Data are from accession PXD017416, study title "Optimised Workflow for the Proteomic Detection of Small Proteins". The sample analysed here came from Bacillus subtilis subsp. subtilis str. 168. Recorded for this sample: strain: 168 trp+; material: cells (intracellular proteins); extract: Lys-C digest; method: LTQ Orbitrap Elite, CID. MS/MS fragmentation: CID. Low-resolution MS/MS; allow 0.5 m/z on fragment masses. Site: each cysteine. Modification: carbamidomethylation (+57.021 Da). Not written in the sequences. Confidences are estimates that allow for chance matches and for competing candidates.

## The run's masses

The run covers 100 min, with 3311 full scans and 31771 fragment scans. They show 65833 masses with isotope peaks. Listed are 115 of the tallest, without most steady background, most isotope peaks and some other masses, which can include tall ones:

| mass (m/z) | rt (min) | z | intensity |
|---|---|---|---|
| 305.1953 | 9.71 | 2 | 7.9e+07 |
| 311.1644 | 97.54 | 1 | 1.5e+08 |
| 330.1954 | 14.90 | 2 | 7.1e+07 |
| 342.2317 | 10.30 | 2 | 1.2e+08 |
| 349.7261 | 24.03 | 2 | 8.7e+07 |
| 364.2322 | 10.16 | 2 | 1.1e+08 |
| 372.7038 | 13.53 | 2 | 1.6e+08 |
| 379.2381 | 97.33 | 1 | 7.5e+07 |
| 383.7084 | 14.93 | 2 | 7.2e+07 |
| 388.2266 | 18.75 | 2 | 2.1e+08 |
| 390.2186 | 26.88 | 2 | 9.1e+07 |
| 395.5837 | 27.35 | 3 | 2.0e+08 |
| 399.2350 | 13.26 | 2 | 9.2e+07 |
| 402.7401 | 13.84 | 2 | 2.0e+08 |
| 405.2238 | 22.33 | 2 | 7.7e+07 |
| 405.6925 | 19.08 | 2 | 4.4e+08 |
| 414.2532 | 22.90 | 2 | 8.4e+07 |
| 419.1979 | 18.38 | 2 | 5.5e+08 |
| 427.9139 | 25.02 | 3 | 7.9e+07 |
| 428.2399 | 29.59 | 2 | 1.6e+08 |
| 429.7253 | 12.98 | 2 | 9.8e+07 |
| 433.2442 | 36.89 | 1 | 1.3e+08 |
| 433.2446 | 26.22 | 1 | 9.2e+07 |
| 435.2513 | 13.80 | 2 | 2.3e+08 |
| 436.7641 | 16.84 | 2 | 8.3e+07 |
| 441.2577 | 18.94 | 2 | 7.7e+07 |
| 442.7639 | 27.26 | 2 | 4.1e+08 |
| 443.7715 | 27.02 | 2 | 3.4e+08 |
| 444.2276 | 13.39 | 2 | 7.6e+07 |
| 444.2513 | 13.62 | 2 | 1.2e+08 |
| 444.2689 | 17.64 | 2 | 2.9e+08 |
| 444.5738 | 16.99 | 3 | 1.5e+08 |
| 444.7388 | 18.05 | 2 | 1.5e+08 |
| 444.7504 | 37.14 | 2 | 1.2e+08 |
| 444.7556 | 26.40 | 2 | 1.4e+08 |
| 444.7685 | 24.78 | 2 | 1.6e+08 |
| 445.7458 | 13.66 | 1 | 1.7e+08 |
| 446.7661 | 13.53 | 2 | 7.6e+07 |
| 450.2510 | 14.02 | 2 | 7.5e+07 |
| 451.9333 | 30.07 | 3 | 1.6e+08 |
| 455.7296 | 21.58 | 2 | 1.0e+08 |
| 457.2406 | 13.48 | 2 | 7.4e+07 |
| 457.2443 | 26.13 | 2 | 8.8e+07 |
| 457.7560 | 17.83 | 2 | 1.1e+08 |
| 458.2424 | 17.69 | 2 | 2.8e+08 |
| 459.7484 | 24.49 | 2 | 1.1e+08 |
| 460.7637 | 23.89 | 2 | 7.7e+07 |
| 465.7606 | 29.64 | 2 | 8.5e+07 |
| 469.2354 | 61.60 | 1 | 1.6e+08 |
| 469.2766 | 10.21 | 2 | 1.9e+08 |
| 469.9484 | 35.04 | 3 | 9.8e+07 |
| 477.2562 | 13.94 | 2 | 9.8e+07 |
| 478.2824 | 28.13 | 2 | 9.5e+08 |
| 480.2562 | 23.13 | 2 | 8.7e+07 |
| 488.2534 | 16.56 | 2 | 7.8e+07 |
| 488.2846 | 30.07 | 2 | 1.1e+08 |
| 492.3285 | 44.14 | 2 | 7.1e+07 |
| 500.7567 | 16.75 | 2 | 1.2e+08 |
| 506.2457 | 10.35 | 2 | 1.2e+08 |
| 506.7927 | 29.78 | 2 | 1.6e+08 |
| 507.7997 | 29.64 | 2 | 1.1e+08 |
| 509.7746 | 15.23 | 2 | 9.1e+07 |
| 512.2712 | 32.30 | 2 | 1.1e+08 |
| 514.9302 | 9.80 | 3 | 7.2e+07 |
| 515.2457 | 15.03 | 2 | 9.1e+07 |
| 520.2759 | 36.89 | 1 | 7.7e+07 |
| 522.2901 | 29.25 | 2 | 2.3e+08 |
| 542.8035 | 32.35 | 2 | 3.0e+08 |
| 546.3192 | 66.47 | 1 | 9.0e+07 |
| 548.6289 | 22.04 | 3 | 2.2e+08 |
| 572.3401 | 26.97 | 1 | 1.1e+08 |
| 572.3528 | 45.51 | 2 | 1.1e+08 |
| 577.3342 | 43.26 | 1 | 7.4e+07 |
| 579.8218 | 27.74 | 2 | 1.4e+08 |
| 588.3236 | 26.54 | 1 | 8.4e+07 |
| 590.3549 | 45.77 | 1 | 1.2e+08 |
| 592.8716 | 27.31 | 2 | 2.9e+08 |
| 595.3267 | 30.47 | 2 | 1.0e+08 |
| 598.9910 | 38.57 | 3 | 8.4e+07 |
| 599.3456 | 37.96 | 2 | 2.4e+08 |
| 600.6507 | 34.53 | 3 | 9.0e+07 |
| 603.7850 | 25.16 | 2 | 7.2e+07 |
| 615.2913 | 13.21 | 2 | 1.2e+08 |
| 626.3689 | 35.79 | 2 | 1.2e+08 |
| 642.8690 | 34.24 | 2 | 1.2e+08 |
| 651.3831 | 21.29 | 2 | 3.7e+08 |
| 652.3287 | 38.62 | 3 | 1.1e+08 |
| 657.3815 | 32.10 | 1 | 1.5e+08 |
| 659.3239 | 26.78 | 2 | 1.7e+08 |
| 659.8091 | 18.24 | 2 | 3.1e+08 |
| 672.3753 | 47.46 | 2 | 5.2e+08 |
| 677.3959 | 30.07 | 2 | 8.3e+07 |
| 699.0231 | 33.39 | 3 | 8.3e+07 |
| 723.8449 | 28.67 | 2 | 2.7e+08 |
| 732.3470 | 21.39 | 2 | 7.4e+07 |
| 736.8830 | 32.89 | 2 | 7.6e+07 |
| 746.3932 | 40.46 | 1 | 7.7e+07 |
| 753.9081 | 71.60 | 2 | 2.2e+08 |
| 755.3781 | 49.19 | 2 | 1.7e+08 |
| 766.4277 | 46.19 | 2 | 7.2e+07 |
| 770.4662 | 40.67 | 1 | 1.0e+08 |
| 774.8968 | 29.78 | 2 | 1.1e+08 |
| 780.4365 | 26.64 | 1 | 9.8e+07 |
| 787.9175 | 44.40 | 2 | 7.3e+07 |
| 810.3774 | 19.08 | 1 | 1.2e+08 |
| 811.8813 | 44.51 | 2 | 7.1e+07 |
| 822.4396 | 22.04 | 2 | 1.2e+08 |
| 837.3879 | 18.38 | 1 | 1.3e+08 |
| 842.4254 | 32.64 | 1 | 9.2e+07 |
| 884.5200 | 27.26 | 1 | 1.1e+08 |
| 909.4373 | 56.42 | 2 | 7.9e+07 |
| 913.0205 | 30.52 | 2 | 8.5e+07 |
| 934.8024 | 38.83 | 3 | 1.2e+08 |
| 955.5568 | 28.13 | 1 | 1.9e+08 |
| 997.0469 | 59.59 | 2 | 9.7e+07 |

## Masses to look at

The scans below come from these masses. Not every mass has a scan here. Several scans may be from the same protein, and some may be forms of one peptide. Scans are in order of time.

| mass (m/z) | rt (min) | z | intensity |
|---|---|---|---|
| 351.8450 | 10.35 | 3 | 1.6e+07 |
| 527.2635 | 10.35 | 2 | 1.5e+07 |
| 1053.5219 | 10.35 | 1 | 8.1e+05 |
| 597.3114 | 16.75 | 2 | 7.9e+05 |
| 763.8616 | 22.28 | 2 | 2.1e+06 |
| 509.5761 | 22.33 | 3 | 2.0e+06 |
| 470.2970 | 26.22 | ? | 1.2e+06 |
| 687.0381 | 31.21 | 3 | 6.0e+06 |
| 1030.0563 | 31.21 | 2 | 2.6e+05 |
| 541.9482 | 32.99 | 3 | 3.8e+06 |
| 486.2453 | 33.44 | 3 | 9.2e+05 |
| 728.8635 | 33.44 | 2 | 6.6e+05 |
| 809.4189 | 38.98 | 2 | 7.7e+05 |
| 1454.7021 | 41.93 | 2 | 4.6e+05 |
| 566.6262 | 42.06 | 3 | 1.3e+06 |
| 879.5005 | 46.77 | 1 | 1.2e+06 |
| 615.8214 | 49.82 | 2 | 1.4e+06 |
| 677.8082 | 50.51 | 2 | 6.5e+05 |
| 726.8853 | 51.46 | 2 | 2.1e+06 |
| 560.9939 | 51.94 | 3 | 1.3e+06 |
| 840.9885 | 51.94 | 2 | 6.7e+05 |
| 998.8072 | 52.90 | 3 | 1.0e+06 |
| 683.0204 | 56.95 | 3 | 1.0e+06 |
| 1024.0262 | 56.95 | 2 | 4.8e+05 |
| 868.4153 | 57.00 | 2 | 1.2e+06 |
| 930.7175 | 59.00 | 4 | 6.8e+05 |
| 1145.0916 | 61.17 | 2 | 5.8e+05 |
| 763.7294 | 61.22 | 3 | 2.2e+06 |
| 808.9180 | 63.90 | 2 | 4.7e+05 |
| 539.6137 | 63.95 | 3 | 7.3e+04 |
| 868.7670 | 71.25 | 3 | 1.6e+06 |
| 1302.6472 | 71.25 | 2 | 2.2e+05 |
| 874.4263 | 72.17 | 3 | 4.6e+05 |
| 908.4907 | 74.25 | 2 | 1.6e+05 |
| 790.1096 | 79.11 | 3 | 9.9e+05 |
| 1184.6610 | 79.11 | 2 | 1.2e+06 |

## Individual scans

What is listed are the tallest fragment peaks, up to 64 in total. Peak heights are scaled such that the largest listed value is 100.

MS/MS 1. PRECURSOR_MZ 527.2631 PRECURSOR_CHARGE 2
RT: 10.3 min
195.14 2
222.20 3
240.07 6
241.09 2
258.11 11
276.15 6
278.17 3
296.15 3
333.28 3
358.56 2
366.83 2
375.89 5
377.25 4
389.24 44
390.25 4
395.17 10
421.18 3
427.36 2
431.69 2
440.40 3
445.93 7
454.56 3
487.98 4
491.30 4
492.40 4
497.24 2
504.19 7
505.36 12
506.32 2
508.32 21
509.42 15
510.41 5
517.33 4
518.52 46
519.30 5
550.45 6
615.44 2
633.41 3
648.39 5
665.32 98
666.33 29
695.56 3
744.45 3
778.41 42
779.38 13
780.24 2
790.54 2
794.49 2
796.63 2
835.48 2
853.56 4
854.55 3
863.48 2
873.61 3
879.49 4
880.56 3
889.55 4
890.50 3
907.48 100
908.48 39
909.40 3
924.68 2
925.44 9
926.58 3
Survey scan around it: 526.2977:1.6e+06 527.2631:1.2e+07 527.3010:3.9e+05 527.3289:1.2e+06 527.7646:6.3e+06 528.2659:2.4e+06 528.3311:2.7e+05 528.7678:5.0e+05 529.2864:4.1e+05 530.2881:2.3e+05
Ion assignments:
276.15  y2 +EK
389.24  y3 +I
504.19  y4 +D
633.41  y5 +E
395.17  y6^2 +R
421.18  b3 +YTR
665.32  b5 +ED
778.41  b6 +I
907.48  b7 +E
258.11  y2-H2O
879.49  a7
518.52  prec-H2O^2
390.25  y3 M+1
666.33  b5 M+1
779.38  b6 M+1
908.48  b7 M+1
Match: YTREDIEK (0.99)
From: Glutamine synthetase (glnA, P12425)

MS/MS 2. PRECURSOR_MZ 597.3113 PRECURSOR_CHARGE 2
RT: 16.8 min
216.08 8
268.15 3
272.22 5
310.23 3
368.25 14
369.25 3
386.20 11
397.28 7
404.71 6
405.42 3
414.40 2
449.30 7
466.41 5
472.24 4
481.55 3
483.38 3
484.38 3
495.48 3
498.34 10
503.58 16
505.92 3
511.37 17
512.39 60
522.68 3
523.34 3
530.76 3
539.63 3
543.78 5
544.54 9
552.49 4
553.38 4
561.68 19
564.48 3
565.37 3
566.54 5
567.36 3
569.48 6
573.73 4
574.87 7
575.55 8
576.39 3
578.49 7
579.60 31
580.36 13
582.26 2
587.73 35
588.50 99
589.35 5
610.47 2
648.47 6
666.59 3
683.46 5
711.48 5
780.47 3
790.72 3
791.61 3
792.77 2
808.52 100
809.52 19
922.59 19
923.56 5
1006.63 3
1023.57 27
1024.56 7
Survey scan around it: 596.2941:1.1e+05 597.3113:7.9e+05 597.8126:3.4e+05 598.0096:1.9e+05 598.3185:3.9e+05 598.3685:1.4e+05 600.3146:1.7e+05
Ion assignments:
310.23  y2 +YK
397.28  y3 +S
511.37  y4 +N
610.47  y5 +V
711.48  y6 +T
808.52  y7 +P
922.59  y8 +N
1023.57  y9 +T
512.39  y9^2
561.68  y10^2 +V
272.22  b3 +AVT
386.20  b4 +N
483.38  b5 +P
683.46  b7 +TV
1006.63  y9-NH3
503.58  y9-H2O^2
368.25  b4-H2O
780.47  b8-NH3
588.50  prec-H2O^2
809.52  y7 M+1
923.56  y8 M+1
1024.56  y9 M+1
Match: AVTNPTVNSYK (0.99)
From: Glutamine synthetase (glnA, P12425)

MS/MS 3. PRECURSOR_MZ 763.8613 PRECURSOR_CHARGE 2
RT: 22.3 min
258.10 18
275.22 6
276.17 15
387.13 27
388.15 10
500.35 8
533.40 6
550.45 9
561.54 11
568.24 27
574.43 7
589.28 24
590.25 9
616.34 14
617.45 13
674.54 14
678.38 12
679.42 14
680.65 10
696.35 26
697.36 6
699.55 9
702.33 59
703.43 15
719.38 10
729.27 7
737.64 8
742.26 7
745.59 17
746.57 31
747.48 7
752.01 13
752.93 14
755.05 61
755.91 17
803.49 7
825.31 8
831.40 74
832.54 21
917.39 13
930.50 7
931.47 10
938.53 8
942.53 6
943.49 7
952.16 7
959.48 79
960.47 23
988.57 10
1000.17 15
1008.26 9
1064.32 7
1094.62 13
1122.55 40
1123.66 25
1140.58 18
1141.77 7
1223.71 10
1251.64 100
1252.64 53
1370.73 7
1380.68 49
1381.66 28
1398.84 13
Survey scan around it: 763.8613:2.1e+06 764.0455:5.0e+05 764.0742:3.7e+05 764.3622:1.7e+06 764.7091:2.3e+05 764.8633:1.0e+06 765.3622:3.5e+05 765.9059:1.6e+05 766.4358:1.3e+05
Ion assignments:
276.17  y2 +EK
568.24  y4 +YE
696.35  y5 +Q
825.31  y6 +E
938.53  y7 +L
1140.58  y9 +AM
1370.73  y11 +TE
258.10  b2 +RT
387.13  b3 +E
589.28  b5 +AM
702.33  b6 +L
831.40  b7 +E
959.48  b8 +Q
1122.55  b9 +Y
1251.64  b10 +E
1380.68  b11 +E
678.38  y5-H2O
942.53  b8-NH3
803.49  a7
931.47  a8
755.05  prec-H2O^2
590.25  b5 M+1
697.36  y5 M+1
703.43  b6 M+1
832.54  b7 M+1
960.47  b8 M+1
1123.66  b9 M+1
1141.77  y9 M+1
1252.64  b10 M+1
1381.66  b11 M+1
Match: RTEAMLEQYEEK (0.99)
From: UPF0122 protein YlxM (ylxM, P37104)

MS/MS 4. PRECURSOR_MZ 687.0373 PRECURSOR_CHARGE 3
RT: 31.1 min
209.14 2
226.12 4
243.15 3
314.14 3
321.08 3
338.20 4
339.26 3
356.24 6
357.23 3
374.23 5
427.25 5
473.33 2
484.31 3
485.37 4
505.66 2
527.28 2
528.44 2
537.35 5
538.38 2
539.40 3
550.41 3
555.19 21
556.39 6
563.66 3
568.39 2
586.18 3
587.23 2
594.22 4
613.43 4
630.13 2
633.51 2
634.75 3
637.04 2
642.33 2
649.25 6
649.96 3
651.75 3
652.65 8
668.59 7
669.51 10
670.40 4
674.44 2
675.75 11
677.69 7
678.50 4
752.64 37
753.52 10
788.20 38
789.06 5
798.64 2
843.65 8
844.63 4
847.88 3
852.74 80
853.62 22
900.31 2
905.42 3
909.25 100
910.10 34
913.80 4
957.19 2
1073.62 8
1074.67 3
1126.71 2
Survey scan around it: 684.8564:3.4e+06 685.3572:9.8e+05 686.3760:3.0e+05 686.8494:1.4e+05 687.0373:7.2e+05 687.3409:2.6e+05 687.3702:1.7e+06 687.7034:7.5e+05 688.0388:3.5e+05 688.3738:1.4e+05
Ion assignments:
668.59  y11^2
752.64  y13^2 +PA
788.20  y14^2 +A
852.74  y15^2 +E
909.25  y16^2 +L
356.24  b3 +NKL
485.37  b4 +E
957.19  b17^2
555.19  y9-NH3^2
843.65  y15-H2O^2
226.12  b2-NH3
338.20  b3-H2O
Match: NKLEAPAPIDRNIYVMSK (0.99)
From: Glutamine synthetase (glnA, P12425)

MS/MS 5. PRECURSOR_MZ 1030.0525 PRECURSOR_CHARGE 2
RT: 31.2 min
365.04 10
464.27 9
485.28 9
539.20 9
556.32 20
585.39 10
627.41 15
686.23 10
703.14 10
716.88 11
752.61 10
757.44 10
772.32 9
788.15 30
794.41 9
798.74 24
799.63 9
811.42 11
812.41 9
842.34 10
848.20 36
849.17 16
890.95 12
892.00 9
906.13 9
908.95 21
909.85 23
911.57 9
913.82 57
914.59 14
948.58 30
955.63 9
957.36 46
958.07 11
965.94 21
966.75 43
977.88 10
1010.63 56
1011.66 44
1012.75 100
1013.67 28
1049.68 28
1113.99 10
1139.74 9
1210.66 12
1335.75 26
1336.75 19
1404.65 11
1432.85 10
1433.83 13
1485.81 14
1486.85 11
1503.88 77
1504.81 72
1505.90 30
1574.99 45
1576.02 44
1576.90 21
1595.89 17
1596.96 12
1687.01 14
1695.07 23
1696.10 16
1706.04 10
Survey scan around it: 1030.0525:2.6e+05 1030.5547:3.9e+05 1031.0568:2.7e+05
Same neutral mass as scan 4, in a different charge state and at about the same time. The peaks in common include that scan's b4, b17^2, y13^2 and y14^2.
Ion assignments:
464.27  y4
627.41  y5 +Y
1010.63  y8 +RNI
1335.75  y11 +PID
1503.88  y13 +PA
752.61  y13^2
1574.99  y14 +A
788.15  y14^2
485.28  b4
556.32  b5 +A
1049.68  b10
1432.85  b13 +RNI
1595.89  b14 +Y
798.74  b14^2
1695.07  b15 +V
848.20  b15^2
913.82  b16^2 +M
957.36  b17^2 +S
1011.66  y8 M+1
1336.75  y11 M+1
1504.81  y13 M+1
1576.02  y14 M+1
1596.96  b14 M+1
1696.10  b15 M+1
Match: NKLEAPAPIDRNIYVMSK (0.98)
From: Glutamine synthetase (glnA, P12425)

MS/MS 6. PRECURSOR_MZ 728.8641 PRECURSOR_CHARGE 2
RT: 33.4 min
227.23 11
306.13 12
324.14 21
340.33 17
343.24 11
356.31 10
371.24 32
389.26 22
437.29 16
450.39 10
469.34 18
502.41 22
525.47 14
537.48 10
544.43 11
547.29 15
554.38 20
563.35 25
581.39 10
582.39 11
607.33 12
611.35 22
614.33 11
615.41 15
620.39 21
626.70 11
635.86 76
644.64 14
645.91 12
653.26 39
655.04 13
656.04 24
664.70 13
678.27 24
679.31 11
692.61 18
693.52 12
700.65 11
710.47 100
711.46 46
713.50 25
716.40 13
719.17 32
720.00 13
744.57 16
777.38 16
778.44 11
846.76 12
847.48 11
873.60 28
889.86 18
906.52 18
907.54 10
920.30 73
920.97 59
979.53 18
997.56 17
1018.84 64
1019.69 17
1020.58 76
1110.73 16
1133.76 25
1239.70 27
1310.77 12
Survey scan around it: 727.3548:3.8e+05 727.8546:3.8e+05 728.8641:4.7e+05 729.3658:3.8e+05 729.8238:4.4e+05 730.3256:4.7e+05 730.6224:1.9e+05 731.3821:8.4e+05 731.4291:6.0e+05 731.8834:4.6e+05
Ion assignments:
607.33  y5
744.57  y6 +H
873.60  y7 +E
1020.58  y8 +F
1133.76  y9 +L
635.86  y10^2 +H
700.65  y11^2 +E
324.14  b3 +GEH
437.29  b4 +L
713.50  b6 +FE
997.56  b8 +HF
1110.73  b9 +I
1239.70  b10 +E
1310.77  b11 +A
656.04  b11^2
979.53  b8-H2O
Match: GEHLFEHFIEAK (0.99)
From: Glutamine synthetase (glnA, P12425)

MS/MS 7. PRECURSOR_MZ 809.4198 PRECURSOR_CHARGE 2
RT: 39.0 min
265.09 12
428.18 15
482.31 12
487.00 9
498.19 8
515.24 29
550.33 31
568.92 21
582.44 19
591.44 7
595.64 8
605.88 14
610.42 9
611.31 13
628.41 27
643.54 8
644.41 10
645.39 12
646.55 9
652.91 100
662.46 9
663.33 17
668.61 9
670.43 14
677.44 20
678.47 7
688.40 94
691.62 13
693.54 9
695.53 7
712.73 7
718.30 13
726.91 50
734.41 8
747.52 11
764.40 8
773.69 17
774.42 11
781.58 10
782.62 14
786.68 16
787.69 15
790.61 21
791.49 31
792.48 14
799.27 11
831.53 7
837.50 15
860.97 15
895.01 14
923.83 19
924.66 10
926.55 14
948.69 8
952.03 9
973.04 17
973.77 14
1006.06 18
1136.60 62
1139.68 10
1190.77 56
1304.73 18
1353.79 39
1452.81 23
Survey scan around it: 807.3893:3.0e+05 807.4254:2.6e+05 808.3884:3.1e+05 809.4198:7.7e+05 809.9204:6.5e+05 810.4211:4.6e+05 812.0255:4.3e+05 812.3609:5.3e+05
Ion assignments:
265.09  y2 +VM(ox)
428.18  y3 +Y
926.55  y7
1136.60  y9 +PI
568.92  y9^2
1304.73  y11 +PA
652.91  y11^2
688.40  y12^2 +A
482.31  b5
1190.77  b11
1353.79  b12 +Y
677.44  b12^2
1452.81  b13 +V
726.91  b13^2
Match: LEAPAPIDRNIYVM(ox) (0.99)
From: Glutamine synthetase (glnA, P12425)

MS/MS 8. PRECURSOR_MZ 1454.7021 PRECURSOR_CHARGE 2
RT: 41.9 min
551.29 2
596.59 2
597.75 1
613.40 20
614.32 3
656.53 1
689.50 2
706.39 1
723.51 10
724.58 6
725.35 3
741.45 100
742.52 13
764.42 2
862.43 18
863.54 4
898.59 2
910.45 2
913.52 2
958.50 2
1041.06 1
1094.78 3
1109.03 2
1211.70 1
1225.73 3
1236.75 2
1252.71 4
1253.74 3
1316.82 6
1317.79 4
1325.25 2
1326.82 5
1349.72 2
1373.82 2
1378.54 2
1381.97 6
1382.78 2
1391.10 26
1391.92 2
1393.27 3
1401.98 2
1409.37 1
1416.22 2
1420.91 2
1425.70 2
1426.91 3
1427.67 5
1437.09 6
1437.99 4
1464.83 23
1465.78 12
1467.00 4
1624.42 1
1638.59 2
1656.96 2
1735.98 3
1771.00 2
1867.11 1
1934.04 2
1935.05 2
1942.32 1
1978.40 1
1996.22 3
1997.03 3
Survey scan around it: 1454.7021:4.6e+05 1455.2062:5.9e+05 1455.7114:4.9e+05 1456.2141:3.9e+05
Ion assignments:
741.45  y6
862.43  b7
1252.71  b10 +IYN
1464.83  b12 +PD
1996.22  b17
1381.97  b24^2
723.51  y6-H2O
1426.91  y13-H2O
1427.67  y13-NH3
742.52  y6 M+1
863.54  b7 M+1
1253.74  b10 M+1
1465.78  b12 M+1
1997.03  b17 M+1
Match: VARFICDIYNPDGTPFEGDPRNNLK (0.90)
From: Glutamine synthetase (glnA, P12425)

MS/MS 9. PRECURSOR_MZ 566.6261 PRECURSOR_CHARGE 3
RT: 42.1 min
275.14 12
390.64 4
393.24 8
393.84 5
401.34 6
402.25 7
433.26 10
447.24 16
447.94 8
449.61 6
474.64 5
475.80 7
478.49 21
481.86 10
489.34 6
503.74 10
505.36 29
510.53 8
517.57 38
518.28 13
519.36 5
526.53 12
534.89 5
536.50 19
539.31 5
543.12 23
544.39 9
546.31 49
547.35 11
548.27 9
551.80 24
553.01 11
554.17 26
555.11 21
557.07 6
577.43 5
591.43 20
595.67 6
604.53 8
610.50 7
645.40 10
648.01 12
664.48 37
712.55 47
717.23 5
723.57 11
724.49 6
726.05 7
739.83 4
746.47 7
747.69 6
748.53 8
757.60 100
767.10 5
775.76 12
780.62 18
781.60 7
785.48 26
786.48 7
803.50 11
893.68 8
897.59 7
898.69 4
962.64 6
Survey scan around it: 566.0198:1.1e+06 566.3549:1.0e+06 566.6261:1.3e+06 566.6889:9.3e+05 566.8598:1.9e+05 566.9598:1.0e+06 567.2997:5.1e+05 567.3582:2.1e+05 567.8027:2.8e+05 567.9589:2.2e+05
Ion assignments: no ion series assigned
Match: unknown

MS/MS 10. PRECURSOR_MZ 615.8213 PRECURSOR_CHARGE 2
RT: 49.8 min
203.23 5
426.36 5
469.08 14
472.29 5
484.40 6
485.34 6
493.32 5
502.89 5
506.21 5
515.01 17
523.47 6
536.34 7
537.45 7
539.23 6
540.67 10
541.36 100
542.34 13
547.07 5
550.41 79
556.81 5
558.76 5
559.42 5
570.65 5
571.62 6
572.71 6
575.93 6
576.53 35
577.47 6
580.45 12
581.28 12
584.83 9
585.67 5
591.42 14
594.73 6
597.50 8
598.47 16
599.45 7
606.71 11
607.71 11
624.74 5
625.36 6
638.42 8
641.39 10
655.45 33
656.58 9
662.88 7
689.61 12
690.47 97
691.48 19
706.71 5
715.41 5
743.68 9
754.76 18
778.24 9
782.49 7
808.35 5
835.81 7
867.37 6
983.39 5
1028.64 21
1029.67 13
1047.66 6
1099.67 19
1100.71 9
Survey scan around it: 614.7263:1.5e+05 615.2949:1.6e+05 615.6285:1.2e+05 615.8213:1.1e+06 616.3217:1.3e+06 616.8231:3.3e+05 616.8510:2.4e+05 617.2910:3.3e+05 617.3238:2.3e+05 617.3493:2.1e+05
Ion assignments:
203.23  y2 +AL
576.53  y5 +PYL
690.47  y6 +N
541.36  b6
655.45  b7 +N
1028.64  b10 +PYL
1099.67  b11 +A
559.42  y5-NH3
523.47  b6-H2O
638.42  b7-NH3
542.34  b6 M+1
577.47  y5 M+1
656.58  b7 M+1
691.48  y6 M+1
1029.67  b10 M+1
1100.71  b11 M+1
Match: SVDPAANPYLAL (0.75); or something unlisted (0.25)
From: Glutamine synthetase (glnA, P12425), if the peptide is right

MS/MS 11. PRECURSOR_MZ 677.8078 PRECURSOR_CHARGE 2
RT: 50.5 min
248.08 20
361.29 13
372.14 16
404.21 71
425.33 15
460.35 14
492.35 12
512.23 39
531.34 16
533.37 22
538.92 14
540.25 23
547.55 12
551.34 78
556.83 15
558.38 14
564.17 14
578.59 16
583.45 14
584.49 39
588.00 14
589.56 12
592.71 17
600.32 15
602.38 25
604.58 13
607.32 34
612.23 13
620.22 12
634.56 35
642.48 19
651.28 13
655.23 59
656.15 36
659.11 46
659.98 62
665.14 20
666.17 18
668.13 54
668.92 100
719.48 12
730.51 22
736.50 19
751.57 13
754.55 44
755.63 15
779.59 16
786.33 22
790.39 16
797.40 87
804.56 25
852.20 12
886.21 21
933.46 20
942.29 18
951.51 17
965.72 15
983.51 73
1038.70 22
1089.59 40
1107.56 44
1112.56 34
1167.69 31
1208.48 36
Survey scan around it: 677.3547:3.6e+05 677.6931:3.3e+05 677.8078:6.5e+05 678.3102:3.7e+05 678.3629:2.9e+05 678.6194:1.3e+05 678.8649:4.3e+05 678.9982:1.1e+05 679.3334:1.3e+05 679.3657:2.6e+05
Ion assignments:
248.08  y2 +TQ
404.21  y3 +R
551.34  y4 +F
797.40  y6 +DM
983.51  y7 +W
492.35  y7^2
1112.56  y8 +E
556.83  y8^2
372.14  b3 +EIE
558.38  b4 +W
951.51  b7 +DMF
1107.56  b8 +R
1208.48  b9 +T
533.37  y4-H2O
540.25  b4-H2O
786.33  b6-H2O
933.46  b7-H2O
668.92  prec-H2O^2
Match: EIEWDMFRTQ (0.99)
From: Glutamine synthetase (glnA, P12425)

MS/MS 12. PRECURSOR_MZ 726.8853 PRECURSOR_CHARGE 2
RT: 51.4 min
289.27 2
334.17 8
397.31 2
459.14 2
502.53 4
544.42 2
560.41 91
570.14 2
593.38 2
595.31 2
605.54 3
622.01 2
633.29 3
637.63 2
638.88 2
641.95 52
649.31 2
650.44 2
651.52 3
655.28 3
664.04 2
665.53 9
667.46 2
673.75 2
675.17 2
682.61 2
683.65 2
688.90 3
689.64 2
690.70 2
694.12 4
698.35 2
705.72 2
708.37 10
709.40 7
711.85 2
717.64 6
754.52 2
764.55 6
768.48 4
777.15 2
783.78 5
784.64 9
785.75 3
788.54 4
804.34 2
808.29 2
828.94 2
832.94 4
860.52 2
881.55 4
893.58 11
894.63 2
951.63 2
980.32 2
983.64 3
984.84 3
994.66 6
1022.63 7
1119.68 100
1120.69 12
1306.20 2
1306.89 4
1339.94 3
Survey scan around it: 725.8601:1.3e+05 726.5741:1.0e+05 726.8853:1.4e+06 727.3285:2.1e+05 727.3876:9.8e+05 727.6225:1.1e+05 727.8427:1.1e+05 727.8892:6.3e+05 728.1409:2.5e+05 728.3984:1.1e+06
Ion assignments:
502.53  y4
665.53  y5 +Y
764.55  y6 +V
893.58  y7 +E
1022.63  y8 +E
1119.68  y9 +P
641.95  y10^2 +Y
334.17  b3 +LGY
560.41  b5 +PE
788.54  b7 +EV
951.63  b8 +Y
1306.89  b11 +ELL
894.63  y7 M+1
1120.69  y9 M+1
Match: LGYPEEVYELLK (0.99)
From: Cryptic catabolic NAD-specific glutamate dehydrogenase GudB (gudB, P50735)

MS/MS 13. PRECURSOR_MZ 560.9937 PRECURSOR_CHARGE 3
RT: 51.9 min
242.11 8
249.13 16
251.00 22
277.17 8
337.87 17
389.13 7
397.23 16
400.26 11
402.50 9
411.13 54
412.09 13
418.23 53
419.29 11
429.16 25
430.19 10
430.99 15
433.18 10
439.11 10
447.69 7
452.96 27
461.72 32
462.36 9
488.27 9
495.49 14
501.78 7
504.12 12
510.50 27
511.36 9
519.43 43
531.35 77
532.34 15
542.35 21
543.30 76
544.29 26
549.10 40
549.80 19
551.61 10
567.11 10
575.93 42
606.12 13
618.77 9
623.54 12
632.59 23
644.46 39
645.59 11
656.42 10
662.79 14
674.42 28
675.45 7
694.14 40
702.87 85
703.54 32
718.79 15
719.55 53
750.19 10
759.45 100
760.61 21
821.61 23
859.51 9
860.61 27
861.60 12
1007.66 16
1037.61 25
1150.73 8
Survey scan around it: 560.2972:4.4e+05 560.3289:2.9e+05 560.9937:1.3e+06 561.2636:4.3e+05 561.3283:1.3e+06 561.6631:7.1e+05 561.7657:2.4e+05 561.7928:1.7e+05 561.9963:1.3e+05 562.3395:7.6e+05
Ion assignments:
418.23  y4
531.35  y5 +L
644.46  y6 +I
860.61  y8 +TD
430.99  y8^2
1007.66  y9 +F
702.87  y12^2 +RLQ
277.17  b2 +YI
433.18  b3 +R
674.42  b5 +LQ
337.87  b5^2
821.61  b6 +F
411.13  b6^2
461.72  b7^2 +T
1037.61  b8 +D
519.43  b8^2
1150.73  b9 +I
575.93  b9^2
632.59  b10^2 +L
242.11  y2-H2O
400.26  y4-H2O
495.49  y9-H2O^2
656.42  b5-H2O
452.96  b7-H2O^2
510.50  b8-H2O^2
623.54  b10-H2O^2
249.13  a2
759.45  y7 or y13^2
419.29  y4 M+1
532.34  y5 M+1
645.59  y6 M+1
675.45  b5 M+1
861.60  y8 M+1
Match: YIRLQFTDILGTIK (0.99)
From: Glutamine synthetase (glnA, P12425)

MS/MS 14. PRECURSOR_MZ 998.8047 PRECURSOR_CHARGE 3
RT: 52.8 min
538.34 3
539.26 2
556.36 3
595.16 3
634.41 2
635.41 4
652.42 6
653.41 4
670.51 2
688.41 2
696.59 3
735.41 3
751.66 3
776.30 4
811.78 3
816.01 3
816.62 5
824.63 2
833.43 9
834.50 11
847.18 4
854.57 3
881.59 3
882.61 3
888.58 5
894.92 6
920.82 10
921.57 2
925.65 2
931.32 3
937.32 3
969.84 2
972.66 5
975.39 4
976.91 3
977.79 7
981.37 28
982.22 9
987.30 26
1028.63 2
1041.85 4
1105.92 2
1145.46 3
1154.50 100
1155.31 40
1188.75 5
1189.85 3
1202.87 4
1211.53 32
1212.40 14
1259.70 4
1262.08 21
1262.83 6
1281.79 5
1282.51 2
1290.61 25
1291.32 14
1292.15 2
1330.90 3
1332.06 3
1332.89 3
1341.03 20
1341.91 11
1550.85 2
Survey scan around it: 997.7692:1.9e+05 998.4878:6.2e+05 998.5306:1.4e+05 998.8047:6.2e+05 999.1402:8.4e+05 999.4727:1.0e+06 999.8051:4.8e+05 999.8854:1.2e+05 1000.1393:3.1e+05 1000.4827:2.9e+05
Ion assignments:
696.59  y6
881.59  y9 +GGA
1028.63  y10 +F
1188.75  y11 +C
1259.70  y12 +A
1550.85  y15 +GYA
847.18  y17^2 +AA
920.82  y18^2 +F
1154.50  y22^2
1211.53  y23^2 +N
1290.61  y25^2 +GT
1341.03  y26^2 +T
688.41  b7
1262.08  y24^2 or b25-H2O^2
1189.85  y11 M+1
Match: EGQTGTNPEQLFAAGYAACFGGALEHVAK (0.99)
From: Organic hydroperoxide resistance protein OhrB (ohrB, P80242)

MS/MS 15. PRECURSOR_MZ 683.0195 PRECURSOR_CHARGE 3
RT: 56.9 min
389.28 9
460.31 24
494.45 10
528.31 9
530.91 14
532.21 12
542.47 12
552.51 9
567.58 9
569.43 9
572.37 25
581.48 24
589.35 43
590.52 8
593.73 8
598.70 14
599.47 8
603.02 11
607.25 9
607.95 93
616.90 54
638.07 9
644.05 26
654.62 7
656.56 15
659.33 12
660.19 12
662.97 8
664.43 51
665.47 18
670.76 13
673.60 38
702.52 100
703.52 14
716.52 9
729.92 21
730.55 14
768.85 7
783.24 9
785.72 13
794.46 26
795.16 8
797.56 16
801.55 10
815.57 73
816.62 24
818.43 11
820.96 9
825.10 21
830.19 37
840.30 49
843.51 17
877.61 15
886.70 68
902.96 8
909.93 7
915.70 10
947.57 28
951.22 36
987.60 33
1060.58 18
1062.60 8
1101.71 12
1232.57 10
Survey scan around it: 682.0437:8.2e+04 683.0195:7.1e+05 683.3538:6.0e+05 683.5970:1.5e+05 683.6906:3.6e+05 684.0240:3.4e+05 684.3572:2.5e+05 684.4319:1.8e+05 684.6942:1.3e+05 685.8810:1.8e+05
Ion assignments:
389.28  y3 +LEK
460.31  y4 +A
589.35  y5 +E
702.52  y6 +I
815.57  y7 +L
987.60  y9 +TA
494.45  y9^2
818.43  b8
947.57  b9 +E
1060.58  b10 +I
530.91  b10^2
581.48  b11^2 +T
1232.57  b12 +A
616.90  b12^2
673.60  b13^2 +L
729.92  b14^2 +I
794.46  b15^2 +E
830.19  b16^2 +A
951.22  b18^2 +LE
797.56  y7-H2O
607.95  b12-H2O^2
664.43  b13-H2O^2
820.96  b16-H2O^2
877.61  b17-H2O^2
572.37  y5-NH3 or b11-H2O^2
886.70  y8 or b17^2
590.52  y5 M+1
703.52  y6 M+1
816.62  y7 M+1
Match: ASGSKEEEEITALIEALEK (0.99)
From: UPF0122 protein YlxM (ylxM, P37104)

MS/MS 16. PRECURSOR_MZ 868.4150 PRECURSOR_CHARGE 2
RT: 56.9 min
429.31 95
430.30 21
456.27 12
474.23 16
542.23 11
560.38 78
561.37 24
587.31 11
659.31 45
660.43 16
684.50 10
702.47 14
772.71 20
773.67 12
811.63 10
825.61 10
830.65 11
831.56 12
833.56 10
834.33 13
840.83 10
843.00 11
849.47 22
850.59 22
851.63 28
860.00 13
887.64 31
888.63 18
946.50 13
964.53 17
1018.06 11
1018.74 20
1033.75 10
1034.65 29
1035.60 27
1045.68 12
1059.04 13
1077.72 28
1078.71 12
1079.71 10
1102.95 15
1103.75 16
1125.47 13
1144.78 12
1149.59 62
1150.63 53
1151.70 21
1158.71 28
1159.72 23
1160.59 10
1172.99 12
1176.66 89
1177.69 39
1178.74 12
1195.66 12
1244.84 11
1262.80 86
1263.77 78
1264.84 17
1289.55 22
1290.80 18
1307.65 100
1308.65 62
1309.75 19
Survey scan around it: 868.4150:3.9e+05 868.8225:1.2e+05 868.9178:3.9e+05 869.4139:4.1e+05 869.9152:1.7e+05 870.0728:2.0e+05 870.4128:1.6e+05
Ion assignments:
429.31  y4
560.38  y5 +M
659.31  y6 +V
887.64  y8 +DI
1034.65  y9 +F
1149.59  y10 +D
1262.80  y11 +L
474.23  b5
587.31  b6 +L
702.47  b7 +D
849.47  b8 +F
964.53  b9 +D
1077.72  b10 +I
1176.66  b11 +V
1307.65  b12 +M
456.27  b5-H2O
946.50  b9-H2O
1158.71  b11-H2O
430.30  y4 M+1
561.37  y5 M+1
660.43  y6 M+1
888.63  y8 M+1
1078.71  b10 M+1
1150.63  y10 M+1
1159.72  b11-H2O M+1
1177.69  b11 M+1
1263.77  y11 M+1
1308.65  b12 M+1
Match: SDDGVLDFDIVMPNAK (0.99)
From: Organic hydroperoxide resistance protein OhrB (ohrB, P80242)

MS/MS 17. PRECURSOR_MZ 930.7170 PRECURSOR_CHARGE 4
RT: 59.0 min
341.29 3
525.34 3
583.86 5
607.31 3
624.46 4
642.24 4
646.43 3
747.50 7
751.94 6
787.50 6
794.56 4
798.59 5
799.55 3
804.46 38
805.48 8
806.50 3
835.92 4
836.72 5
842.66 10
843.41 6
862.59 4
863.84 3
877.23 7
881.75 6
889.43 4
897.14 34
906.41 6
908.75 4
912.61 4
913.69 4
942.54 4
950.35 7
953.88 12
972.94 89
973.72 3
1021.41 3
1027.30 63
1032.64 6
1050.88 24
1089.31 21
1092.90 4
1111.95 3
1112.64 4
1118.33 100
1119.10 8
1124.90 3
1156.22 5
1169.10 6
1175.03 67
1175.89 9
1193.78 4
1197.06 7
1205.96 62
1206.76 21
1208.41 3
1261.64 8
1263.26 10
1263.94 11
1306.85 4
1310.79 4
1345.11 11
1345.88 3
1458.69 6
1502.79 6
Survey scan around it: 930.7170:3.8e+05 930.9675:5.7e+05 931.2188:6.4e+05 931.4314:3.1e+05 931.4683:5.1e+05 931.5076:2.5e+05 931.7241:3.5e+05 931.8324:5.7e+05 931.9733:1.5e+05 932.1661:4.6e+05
Ion assignments:
583.86  y10^2
835.92  y14^2
1205.96  y21^2
804.46  y21^3
1263.26  y22^2 +D
842.66  y22^3
1345.11  y23^2 +Y
897.14  y23^3
953.88  y25^3 +GL
972.94  y26^3 +G
1027.30  y27^3 +Y
1050.88  y28^3 +A
1089.31  y29^3 +D
1118.33  y30^3 +S
1175.03  y32^3 +GI
642.24  b7
862.59  b9 +YG
1032.64  b11 +GL
1310.79  b13 +YD
Match: VVGISDAYGGLYDPEGLDIDYLLDRRDSFGTVTK (0.90)
From: Cryptic catabolic NAD-specific glutamate dehydrogenase GudB (gudB, P50735)

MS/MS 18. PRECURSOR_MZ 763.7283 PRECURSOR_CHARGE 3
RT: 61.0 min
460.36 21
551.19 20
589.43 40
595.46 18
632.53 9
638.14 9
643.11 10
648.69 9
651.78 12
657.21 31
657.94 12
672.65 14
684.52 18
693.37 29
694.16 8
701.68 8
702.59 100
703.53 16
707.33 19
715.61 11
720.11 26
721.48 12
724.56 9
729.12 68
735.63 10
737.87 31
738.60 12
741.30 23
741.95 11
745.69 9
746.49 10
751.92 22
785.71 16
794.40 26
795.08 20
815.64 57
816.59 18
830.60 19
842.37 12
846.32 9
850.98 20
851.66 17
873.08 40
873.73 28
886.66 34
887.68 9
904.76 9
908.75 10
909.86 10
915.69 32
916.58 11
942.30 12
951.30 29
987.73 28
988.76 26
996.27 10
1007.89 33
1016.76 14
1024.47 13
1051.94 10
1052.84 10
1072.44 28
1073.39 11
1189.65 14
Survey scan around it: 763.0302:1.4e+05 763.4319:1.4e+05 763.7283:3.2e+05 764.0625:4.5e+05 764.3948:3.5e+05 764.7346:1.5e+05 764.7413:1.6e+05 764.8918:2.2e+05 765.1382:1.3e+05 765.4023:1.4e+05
Compared with scan 15, the neutral mass is about 242.13 Da heavier. Shared peaks include scan 15's y4, y5, y7 and y9. Moved by the same mass, divided by the ion's charge: that scan's b9 to 1189.65 (b11 here), b12^2 to 737.87 (b14^2 here), b14^2 to 850.98 (b16^2 here), b15^2 to 915.69 (b17^2 here), b16^2 to 951.30 (b18^2 here).
Ion assignments:
460.36  y4
589.43  y5 +E
815.64  y7 +LI
886.66  y8 +A
987.73  y9 +T
551.19  y10^2 +I
873.08  y15^2
1189.65  b11
595.46  b11^2
737.87  b14^2 +ITA
850.98  b16^2 +LI
915.69  b17^2 +E
951.30  b18^2 +A
1007.89  b19^2 +L
684.52  y6-H2O
643.11  b12-H2O^2
729.12  b14-H2O^2
702.59  y6 or b13^2
816.59  y7 M+1
887.68  y8 M+1
Match: ELASGSKEEEEITALIEALEK (0.99)
From: UPF0122 protein YlxM (ylxM, P37104)

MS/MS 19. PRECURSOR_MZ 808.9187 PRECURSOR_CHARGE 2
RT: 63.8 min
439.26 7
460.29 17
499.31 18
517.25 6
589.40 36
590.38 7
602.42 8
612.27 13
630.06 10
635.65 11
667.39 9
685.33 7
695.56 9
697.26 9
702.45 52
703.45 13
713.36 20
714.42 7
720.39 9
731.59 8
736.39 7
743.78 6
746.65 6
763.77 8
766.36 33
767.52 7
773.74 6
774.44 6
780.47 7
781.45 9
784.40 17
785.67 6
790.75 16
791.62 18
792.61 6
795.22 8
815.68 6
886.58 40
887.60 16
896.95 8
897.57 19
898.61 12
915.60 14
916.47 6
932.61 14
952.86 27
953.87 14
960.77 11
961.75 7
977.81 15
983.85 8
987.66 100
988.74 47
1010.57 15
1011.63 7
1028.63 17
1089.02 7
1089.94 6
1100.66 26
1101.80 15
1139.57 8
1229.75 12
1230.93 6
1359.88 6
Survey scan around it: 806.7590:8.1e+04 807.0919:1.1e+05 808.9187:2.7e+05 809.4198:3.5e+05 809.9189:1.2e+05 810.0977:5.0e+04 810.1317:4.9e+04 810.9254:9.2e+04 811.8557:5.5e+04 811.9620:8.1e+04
Compared with scan 15, the neutral mass is about 430.21 Da lighter. Recurring here: scan 15's y4, y5, y6, y7 and y9. Moved by the same mass: scan 15's b9 to 517.25 (b4 here).
Ion assignments:
460.29  y4
589.40  y5 +E
702.45  y6 +I
815.68  y7 +L
886.58  y8 +A
987.66  y9 +T
1100.66  y10 +I
1229.75  y11 +E
517.25  b4
915.60  b8
1028.63  b9 +I
499.31  b4-H2O
612.27  b5-H2O
713.36  b6-H2O
784.40  b7-H2O
897.57  b8-H2O
1010.57  b9-H2O
1139.57  b10-H2O
602.42  a5
774.44  a7
590.38  y5 M+1
703.45  y6 M+1
714.42  b6-H2O M+1
887.60  y8 M+1
898.61  b8-H2O M+1
916.47  b8 M+1
988.74  y9 M+1
1011.63  b9-H2O M+1
1101.80  y10 M+1
1230.93  y11 M+1
Match: EEEEITALIEALEK (0.99)
From: UPF0122 protein YlxM (ylxM, P37104)

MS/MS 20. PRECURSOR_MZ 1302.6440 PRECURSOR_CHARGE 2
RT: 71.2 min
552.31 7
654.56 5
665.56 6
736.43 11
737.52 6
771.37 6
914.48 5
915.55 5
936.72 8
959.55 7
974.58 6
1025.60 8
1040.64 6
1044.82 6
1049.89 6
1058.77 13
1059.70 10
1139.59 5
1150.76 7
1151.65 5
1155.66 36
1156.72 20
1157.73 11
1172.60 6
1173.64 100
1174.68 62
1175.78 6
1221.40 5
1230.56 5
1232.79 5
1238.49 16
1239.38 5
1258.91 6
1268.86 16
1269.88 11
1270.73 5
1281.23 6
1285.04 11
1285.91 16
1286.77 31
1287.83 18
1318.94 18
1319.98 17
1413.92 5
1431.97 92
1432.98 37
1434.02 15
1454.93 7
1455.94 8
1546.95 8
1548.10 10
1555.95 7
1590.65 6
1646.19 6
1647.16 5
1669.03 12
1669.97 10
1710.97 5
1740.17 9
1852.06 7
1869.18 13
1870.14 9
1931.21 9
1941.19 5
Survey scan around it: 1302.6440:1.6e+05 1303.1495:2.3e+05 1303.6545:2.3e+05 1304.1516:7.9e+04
Ion assignments:
552.31  y4
665.56  y5 +L
736.43  y6 +A
936.72  y8 +AE
1049.89  y9 +L
1150.76  y10 +T
1318.94  y12 +PA
1431.97  y13 +L
1546.95  y14 +D
1646.19  y15 +V
1238.49  y22^2
959.55  b8
1058.77  b9 +V
1173.64  b10 +D
1286.77  b11 +L
1454.93  b13 +PA
1555.95  b14 +T
1669.03  b15 +L
1740.17  b16 +A
1869.18  b17 +E
1413.92  y13-H2O
771.37  b6-H2O
1040.64  b9-H2O
1155.66  b10-H2O
1268.86  b11-H2O
1852.06  b17-NH3
1258.91  a11
737.52  y6 M+1
1059.70  b9 M+1
1151.65  y10 M+1
1174.68  b10 M+1
1269.88  b11-H2O M+1
1287.83  b11 M+1
1319.98  y12 M+1
1432.98  y13 M+1
1455.94  b13 M+1
1647.16  y15 M+1
1669.97  b15 M+1
1870.14  b17 M+1
Match: EERMENGIVDLPATLAEALEEFK (0.99)
From: Glutamine synthetase (glnA, P12425)

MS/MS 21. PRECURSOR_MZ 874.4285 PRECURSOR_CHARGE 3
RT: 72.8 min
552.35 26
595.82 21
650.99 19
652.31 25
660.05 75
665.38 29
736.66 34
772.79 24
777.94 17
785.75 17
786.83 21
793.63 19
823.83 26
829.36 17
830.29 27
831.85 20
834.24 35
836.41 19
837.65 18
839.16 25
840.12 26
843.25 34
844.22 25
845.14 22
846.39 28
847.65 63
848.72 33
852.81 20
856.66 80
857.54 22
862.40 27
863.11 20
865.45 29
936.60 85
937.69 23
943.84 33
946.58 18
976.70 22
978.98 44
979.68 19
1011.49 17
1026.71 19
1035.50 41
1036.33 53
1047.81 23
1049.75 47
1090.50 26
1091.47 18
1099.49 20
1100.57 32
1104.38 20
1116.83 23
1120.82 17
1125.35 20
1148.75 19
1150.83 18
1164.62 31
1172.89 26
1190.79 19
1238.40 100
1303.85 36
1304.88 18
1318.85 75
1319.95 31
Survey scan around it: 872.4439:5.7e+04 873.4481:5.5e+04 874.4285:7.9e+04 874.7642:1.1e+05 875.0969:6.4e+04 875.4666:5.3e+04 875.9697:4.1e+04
Relative to scan 20, the neutral mass is about 16.99 Da heavier. Recurring here: scan 20's y4, y5, y8, y9, y10 and y12. Shifted by that mass: scan 20's b8 to 976.70, b10 to 1190.79, b11 to 1303.85.
Ion assignments:
552.35  y4
665.38  y5 +L
865.45  y7 +EA
936.60  y8 +A
1049.75  y9 +L
1150.83  y10 +T
1318.85  y12 +PA
660.05  y12^2
823.83  y15^2 +VDL
1104.38  y20^2
831.85  y22^3 +ER
976.70  b8
1190.79  b10 +VD
1303.85  b11 +L
652.31  b11^2
943.84  b17^2
978.98  b18^2 +A
1035.50  b19^2 +L
1164.62  b21^2 +EE
1238.40  b22^2 +F
846.39  b7-NH3
736.66  y6 or b13^2
937.69  y8 M+1
1304.88  b11 M+1
1319.95  y12 M+1
Match: EERM(ox)EN(deam)GIVDLPATLAEALEEFK (0.85); or EER(cit)M(ox)ENGIVDLPATLAEALEEFK (0.05)
From: Glutamine synthetase (glnA, P12425)

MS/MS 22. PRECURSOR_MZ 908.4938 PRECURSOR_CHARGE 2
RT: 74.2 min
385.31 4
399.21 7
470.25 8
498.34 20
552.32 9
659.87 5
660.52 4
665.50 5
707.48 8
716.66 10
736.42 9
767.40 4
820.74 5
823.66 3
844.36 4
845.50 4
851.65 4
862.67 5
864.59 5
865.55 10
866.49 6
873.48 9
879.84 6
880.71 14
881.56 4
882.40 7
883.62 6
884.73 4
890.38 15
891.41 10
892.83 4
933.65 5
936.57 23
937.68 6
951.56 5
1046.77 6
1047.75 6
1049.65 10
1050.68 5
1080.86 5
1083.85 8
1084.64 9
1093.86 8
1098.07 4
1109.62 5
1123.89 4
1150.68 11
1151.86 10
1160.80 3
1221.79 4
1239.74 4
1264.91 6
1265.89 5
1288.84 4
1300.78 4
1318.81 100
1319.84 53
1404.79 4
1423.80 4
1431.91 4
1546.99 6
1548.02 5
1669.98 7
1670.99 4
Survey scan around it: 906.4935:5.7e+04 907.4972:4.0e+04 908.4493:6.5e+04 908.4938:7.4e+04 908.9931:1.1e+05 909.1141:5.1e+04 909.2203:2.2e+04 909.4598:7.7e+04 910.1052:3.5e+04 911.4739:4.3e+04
Compared with scan 20, this peptide measures about 788.30 Da lighter. Shared peaks include scan 20's y5, y6, y8, y9, y10, y12, y13 and y14. Moved by the same mass: scan 20's b10 to 385.31 (b4 here), b11 to 498.34 (b5 here), b14 to 767.40 (b8 here), b16 to 951.56 (b10 here).
Ion assignments:
552.32  y4
665.50  y5 +L
736.42  y6 +A
865.55  y7 +E
936.57  y8 +A
1049.65  y9 +L
1150.68  y10 +T
1221.79  y11 +A
1318.81  y12 +P
1431.91  y13 +L
716.66  y13^2
1546.99  y14 +D
823.66  y15^2 +V
385.31  b4
498.34  b5 +L
767.40  b8 +PAT
951.56  b10 +LA
1264.91  b13 +EAL
1669.98  b16 +EEF
1300.78  y12-H2O
862.67  b9-H2O
933.65  b10-H2O
470.25  a5
866.49  y7 M+1
937.68  y8 M+1
1050.68  y9 M+1
1151.86  y10 M+1
1265.89  b13 M+1
1319.84  y12 M+1
1548.02  y14 M+1
1670.99  b16 M+1
Match: GIVDLPATLAEALEEFK (0.99)
From: Glutamine synthetase (glnA, P12425)

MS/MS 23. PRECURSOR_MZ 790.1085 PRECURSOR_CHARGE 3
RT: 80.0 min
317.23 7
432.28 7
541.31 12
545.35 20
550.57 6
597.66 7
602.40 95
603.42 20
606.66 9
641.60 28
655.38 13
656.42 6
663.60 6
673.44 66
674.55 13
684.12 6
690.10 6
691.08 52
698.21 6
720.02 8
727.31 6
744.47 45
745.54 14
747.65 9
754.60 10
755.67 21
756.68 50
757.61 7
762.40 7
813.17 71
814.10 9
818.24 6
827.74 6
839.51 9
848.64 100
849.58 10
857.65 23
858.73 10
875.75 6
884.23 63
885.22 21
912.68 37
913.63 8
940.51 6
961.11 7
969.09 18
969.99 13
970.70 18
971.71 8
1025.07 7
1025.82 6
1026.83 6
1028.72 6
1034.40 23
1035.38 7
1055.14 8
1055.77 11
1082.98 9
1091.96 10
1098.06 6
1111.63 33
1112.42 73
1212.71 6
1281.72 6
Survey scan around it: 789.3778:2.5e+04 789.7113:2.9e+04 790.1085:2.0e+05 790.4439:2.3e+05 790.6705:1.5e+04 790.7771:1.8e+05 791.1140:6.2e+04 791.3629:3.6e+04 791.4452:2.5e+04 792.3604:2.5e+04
Ion assignments:
317.23  y3 +GIK
432.28  y4 +D
545.35  y5 +L
602.40  y6 +G
673.44  y7 +A
744.47  y8 +A
970.70  y10 +LL
1034.40  y21^2
1091.96  y22^2 +D
541.31  b6
655.38  b7 +N
1212.71  b12
606.66  b12^2
756.68  b15^2 +SVL
813.17  b16^2 +L
848.64  b17^2 +A
884.23  b18^2 +A
912.68  b19^2 +G
969.09  b20^2 +L
1055.14  b22^2 +DG
1111.63  b23^2 +I
1281.72  b13-H2O
641.60  b13-H2O^2
691.08  b14-H2O^2
747.65  b15-H2O^2
839.51  y9-H2O or b17-H2O^2
857.65  y9 or y17^2
603.42  y6 M+1
674.55  y7 M+1
745.54  y8 M+1
971.71  y10 M+1
Match: SVDPAANPYLALSVLLAAGLDGIK (0.99)
From: Glutamine synthetase (glnA, P12425)

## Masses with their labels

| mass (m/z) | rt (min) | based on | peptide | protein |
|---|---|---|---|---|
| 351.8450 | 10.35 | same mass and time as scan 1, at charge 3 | YTREDIEK | glnA |
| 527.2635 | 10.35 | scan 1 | YTREDIEK | glnA |
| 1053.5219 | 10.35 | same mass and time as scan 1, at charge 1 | YTREDIEK | glnA |
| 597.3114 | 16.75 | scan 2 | AVTNPTVNSYK | glnA |
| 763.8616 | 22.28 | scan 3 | RTEAMLEQYEEK | ylxM |
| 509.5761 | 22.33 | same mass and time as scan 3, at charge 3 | RTEAMLEQYEEK | ylxM |
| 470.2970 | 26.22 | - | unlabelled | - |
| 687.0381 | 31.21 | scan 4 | NKLEAPAPIDRNIYVMSK | glnA |
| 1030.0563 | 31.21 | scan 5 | NKLEAPAPIDRNIYVMSK | glnA |
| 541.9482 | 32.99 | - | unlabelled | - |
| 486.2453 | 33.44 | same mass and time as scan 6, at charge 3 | GEHLFEHFIEAK | glnA |
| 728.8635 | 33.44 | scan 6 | GEHLFEHFIEAK | glnA |
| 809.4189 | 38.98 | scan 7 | LEAPAPIDRNIYVM(ox) | glnA |
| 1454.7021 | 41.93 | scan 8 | VARFICDIYNPDGTPFEGDPRNNLK | glnA |
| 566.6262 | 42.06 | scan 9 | unlabelled | - |
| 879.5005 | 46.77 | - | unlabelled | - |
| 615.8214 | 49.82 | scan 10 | SVDPAANPYLAL (uncertain) | glnA, if the peptide is right |
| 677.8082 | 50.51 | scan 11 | EIEWDMFRTQ | glnA |
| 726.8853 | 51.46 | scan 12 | LGYPEEVYELLK | gudB |
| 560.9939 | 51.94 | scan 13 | YIRLQFTDILGTIK | glnA |
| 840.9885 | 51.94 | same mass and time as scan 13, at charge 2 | YIRLQFTDILGTIK | glnA |
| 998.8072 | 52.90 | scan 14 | EGQTGTNPEQLFAAGYAACFGGALEHVAK | ohrB |
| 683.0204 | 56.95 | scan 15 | ASGSKEEEEITALIEALEK | ylxM |
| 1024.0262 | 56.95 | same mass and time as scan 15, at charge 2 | ASGSKEEEEITALIEALEK | ylxM |
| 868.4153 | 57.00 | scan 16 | SDDGVLDFDIVMPNAK | ohrB |
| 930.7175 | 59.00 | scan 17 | VVGISDAYGGLYDPEGLDIDYLLDRRDSFGTVTK | gudB |
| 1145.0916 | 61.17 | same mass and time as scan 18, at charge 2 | ELASGSKEEEEITALIEALEK | ylxM |
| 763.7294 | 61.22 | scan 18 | ELASGSKEEEEITALIEALEK | ylxM |
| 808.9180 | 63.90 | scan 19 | EEEEITALIEALEK | ylxM |
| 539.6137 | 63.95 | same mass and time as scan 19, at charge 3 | EEEEITALIEALEK | ylxM |
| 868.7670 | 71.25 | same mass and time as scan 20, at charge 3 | EERMENGIVDLPATLAEALEEFK | glnA |
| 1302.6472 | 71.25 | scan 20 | EERMENGIVDLPATLAEALEEFK | glnA |
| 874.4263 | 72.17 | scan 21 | EERM(ox)EN(deam)GIVDLPATLAEALEEFK (site uncertain) | glnA |
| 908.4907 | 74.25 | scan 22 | GIVDLPATLAEALEEFK | glnA |
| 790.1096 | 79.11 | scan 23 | SVDPAANPYLALSVLLAAGLDGIK | glnA |
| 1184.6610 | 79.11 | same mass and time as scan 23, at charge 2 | SVDPAANPYLALSVLLAAGLDGIK | glnA |

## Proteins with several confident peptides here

- Scans 1, 2, 4, 5, 6, 7, 8, 11, 13, 20, 21, 22 and 23: 11 peptides of Glutamine synthetase (glnA, P12425). These scans cover residues 4-11, 20-33, 89-113, 287-297, 336-400 and 410-431 of its 444 residues. Scan 10 may belong here too.
- Scans 3, 15, 18 and 19: 4 peptides of UPF0122 protein YlxM (ylxM, P37104). These scans cover residues 58-69 and 88-108 of its 110 residues.
- Scans 12 and 17: 2 peptides of Cryptic catabolic NAD-specific glutamate dehydrogenase GudB (gudB, P50735). These scans cover residues 32-43 and 250-283 of its 427 residues.
- Scans 14 and 16: 2 peptides of Organic hydroperoxide resistance protein OhrB (ohrB, P80242). These scans cover residues 20-35 and 37-65 of its 136 residues.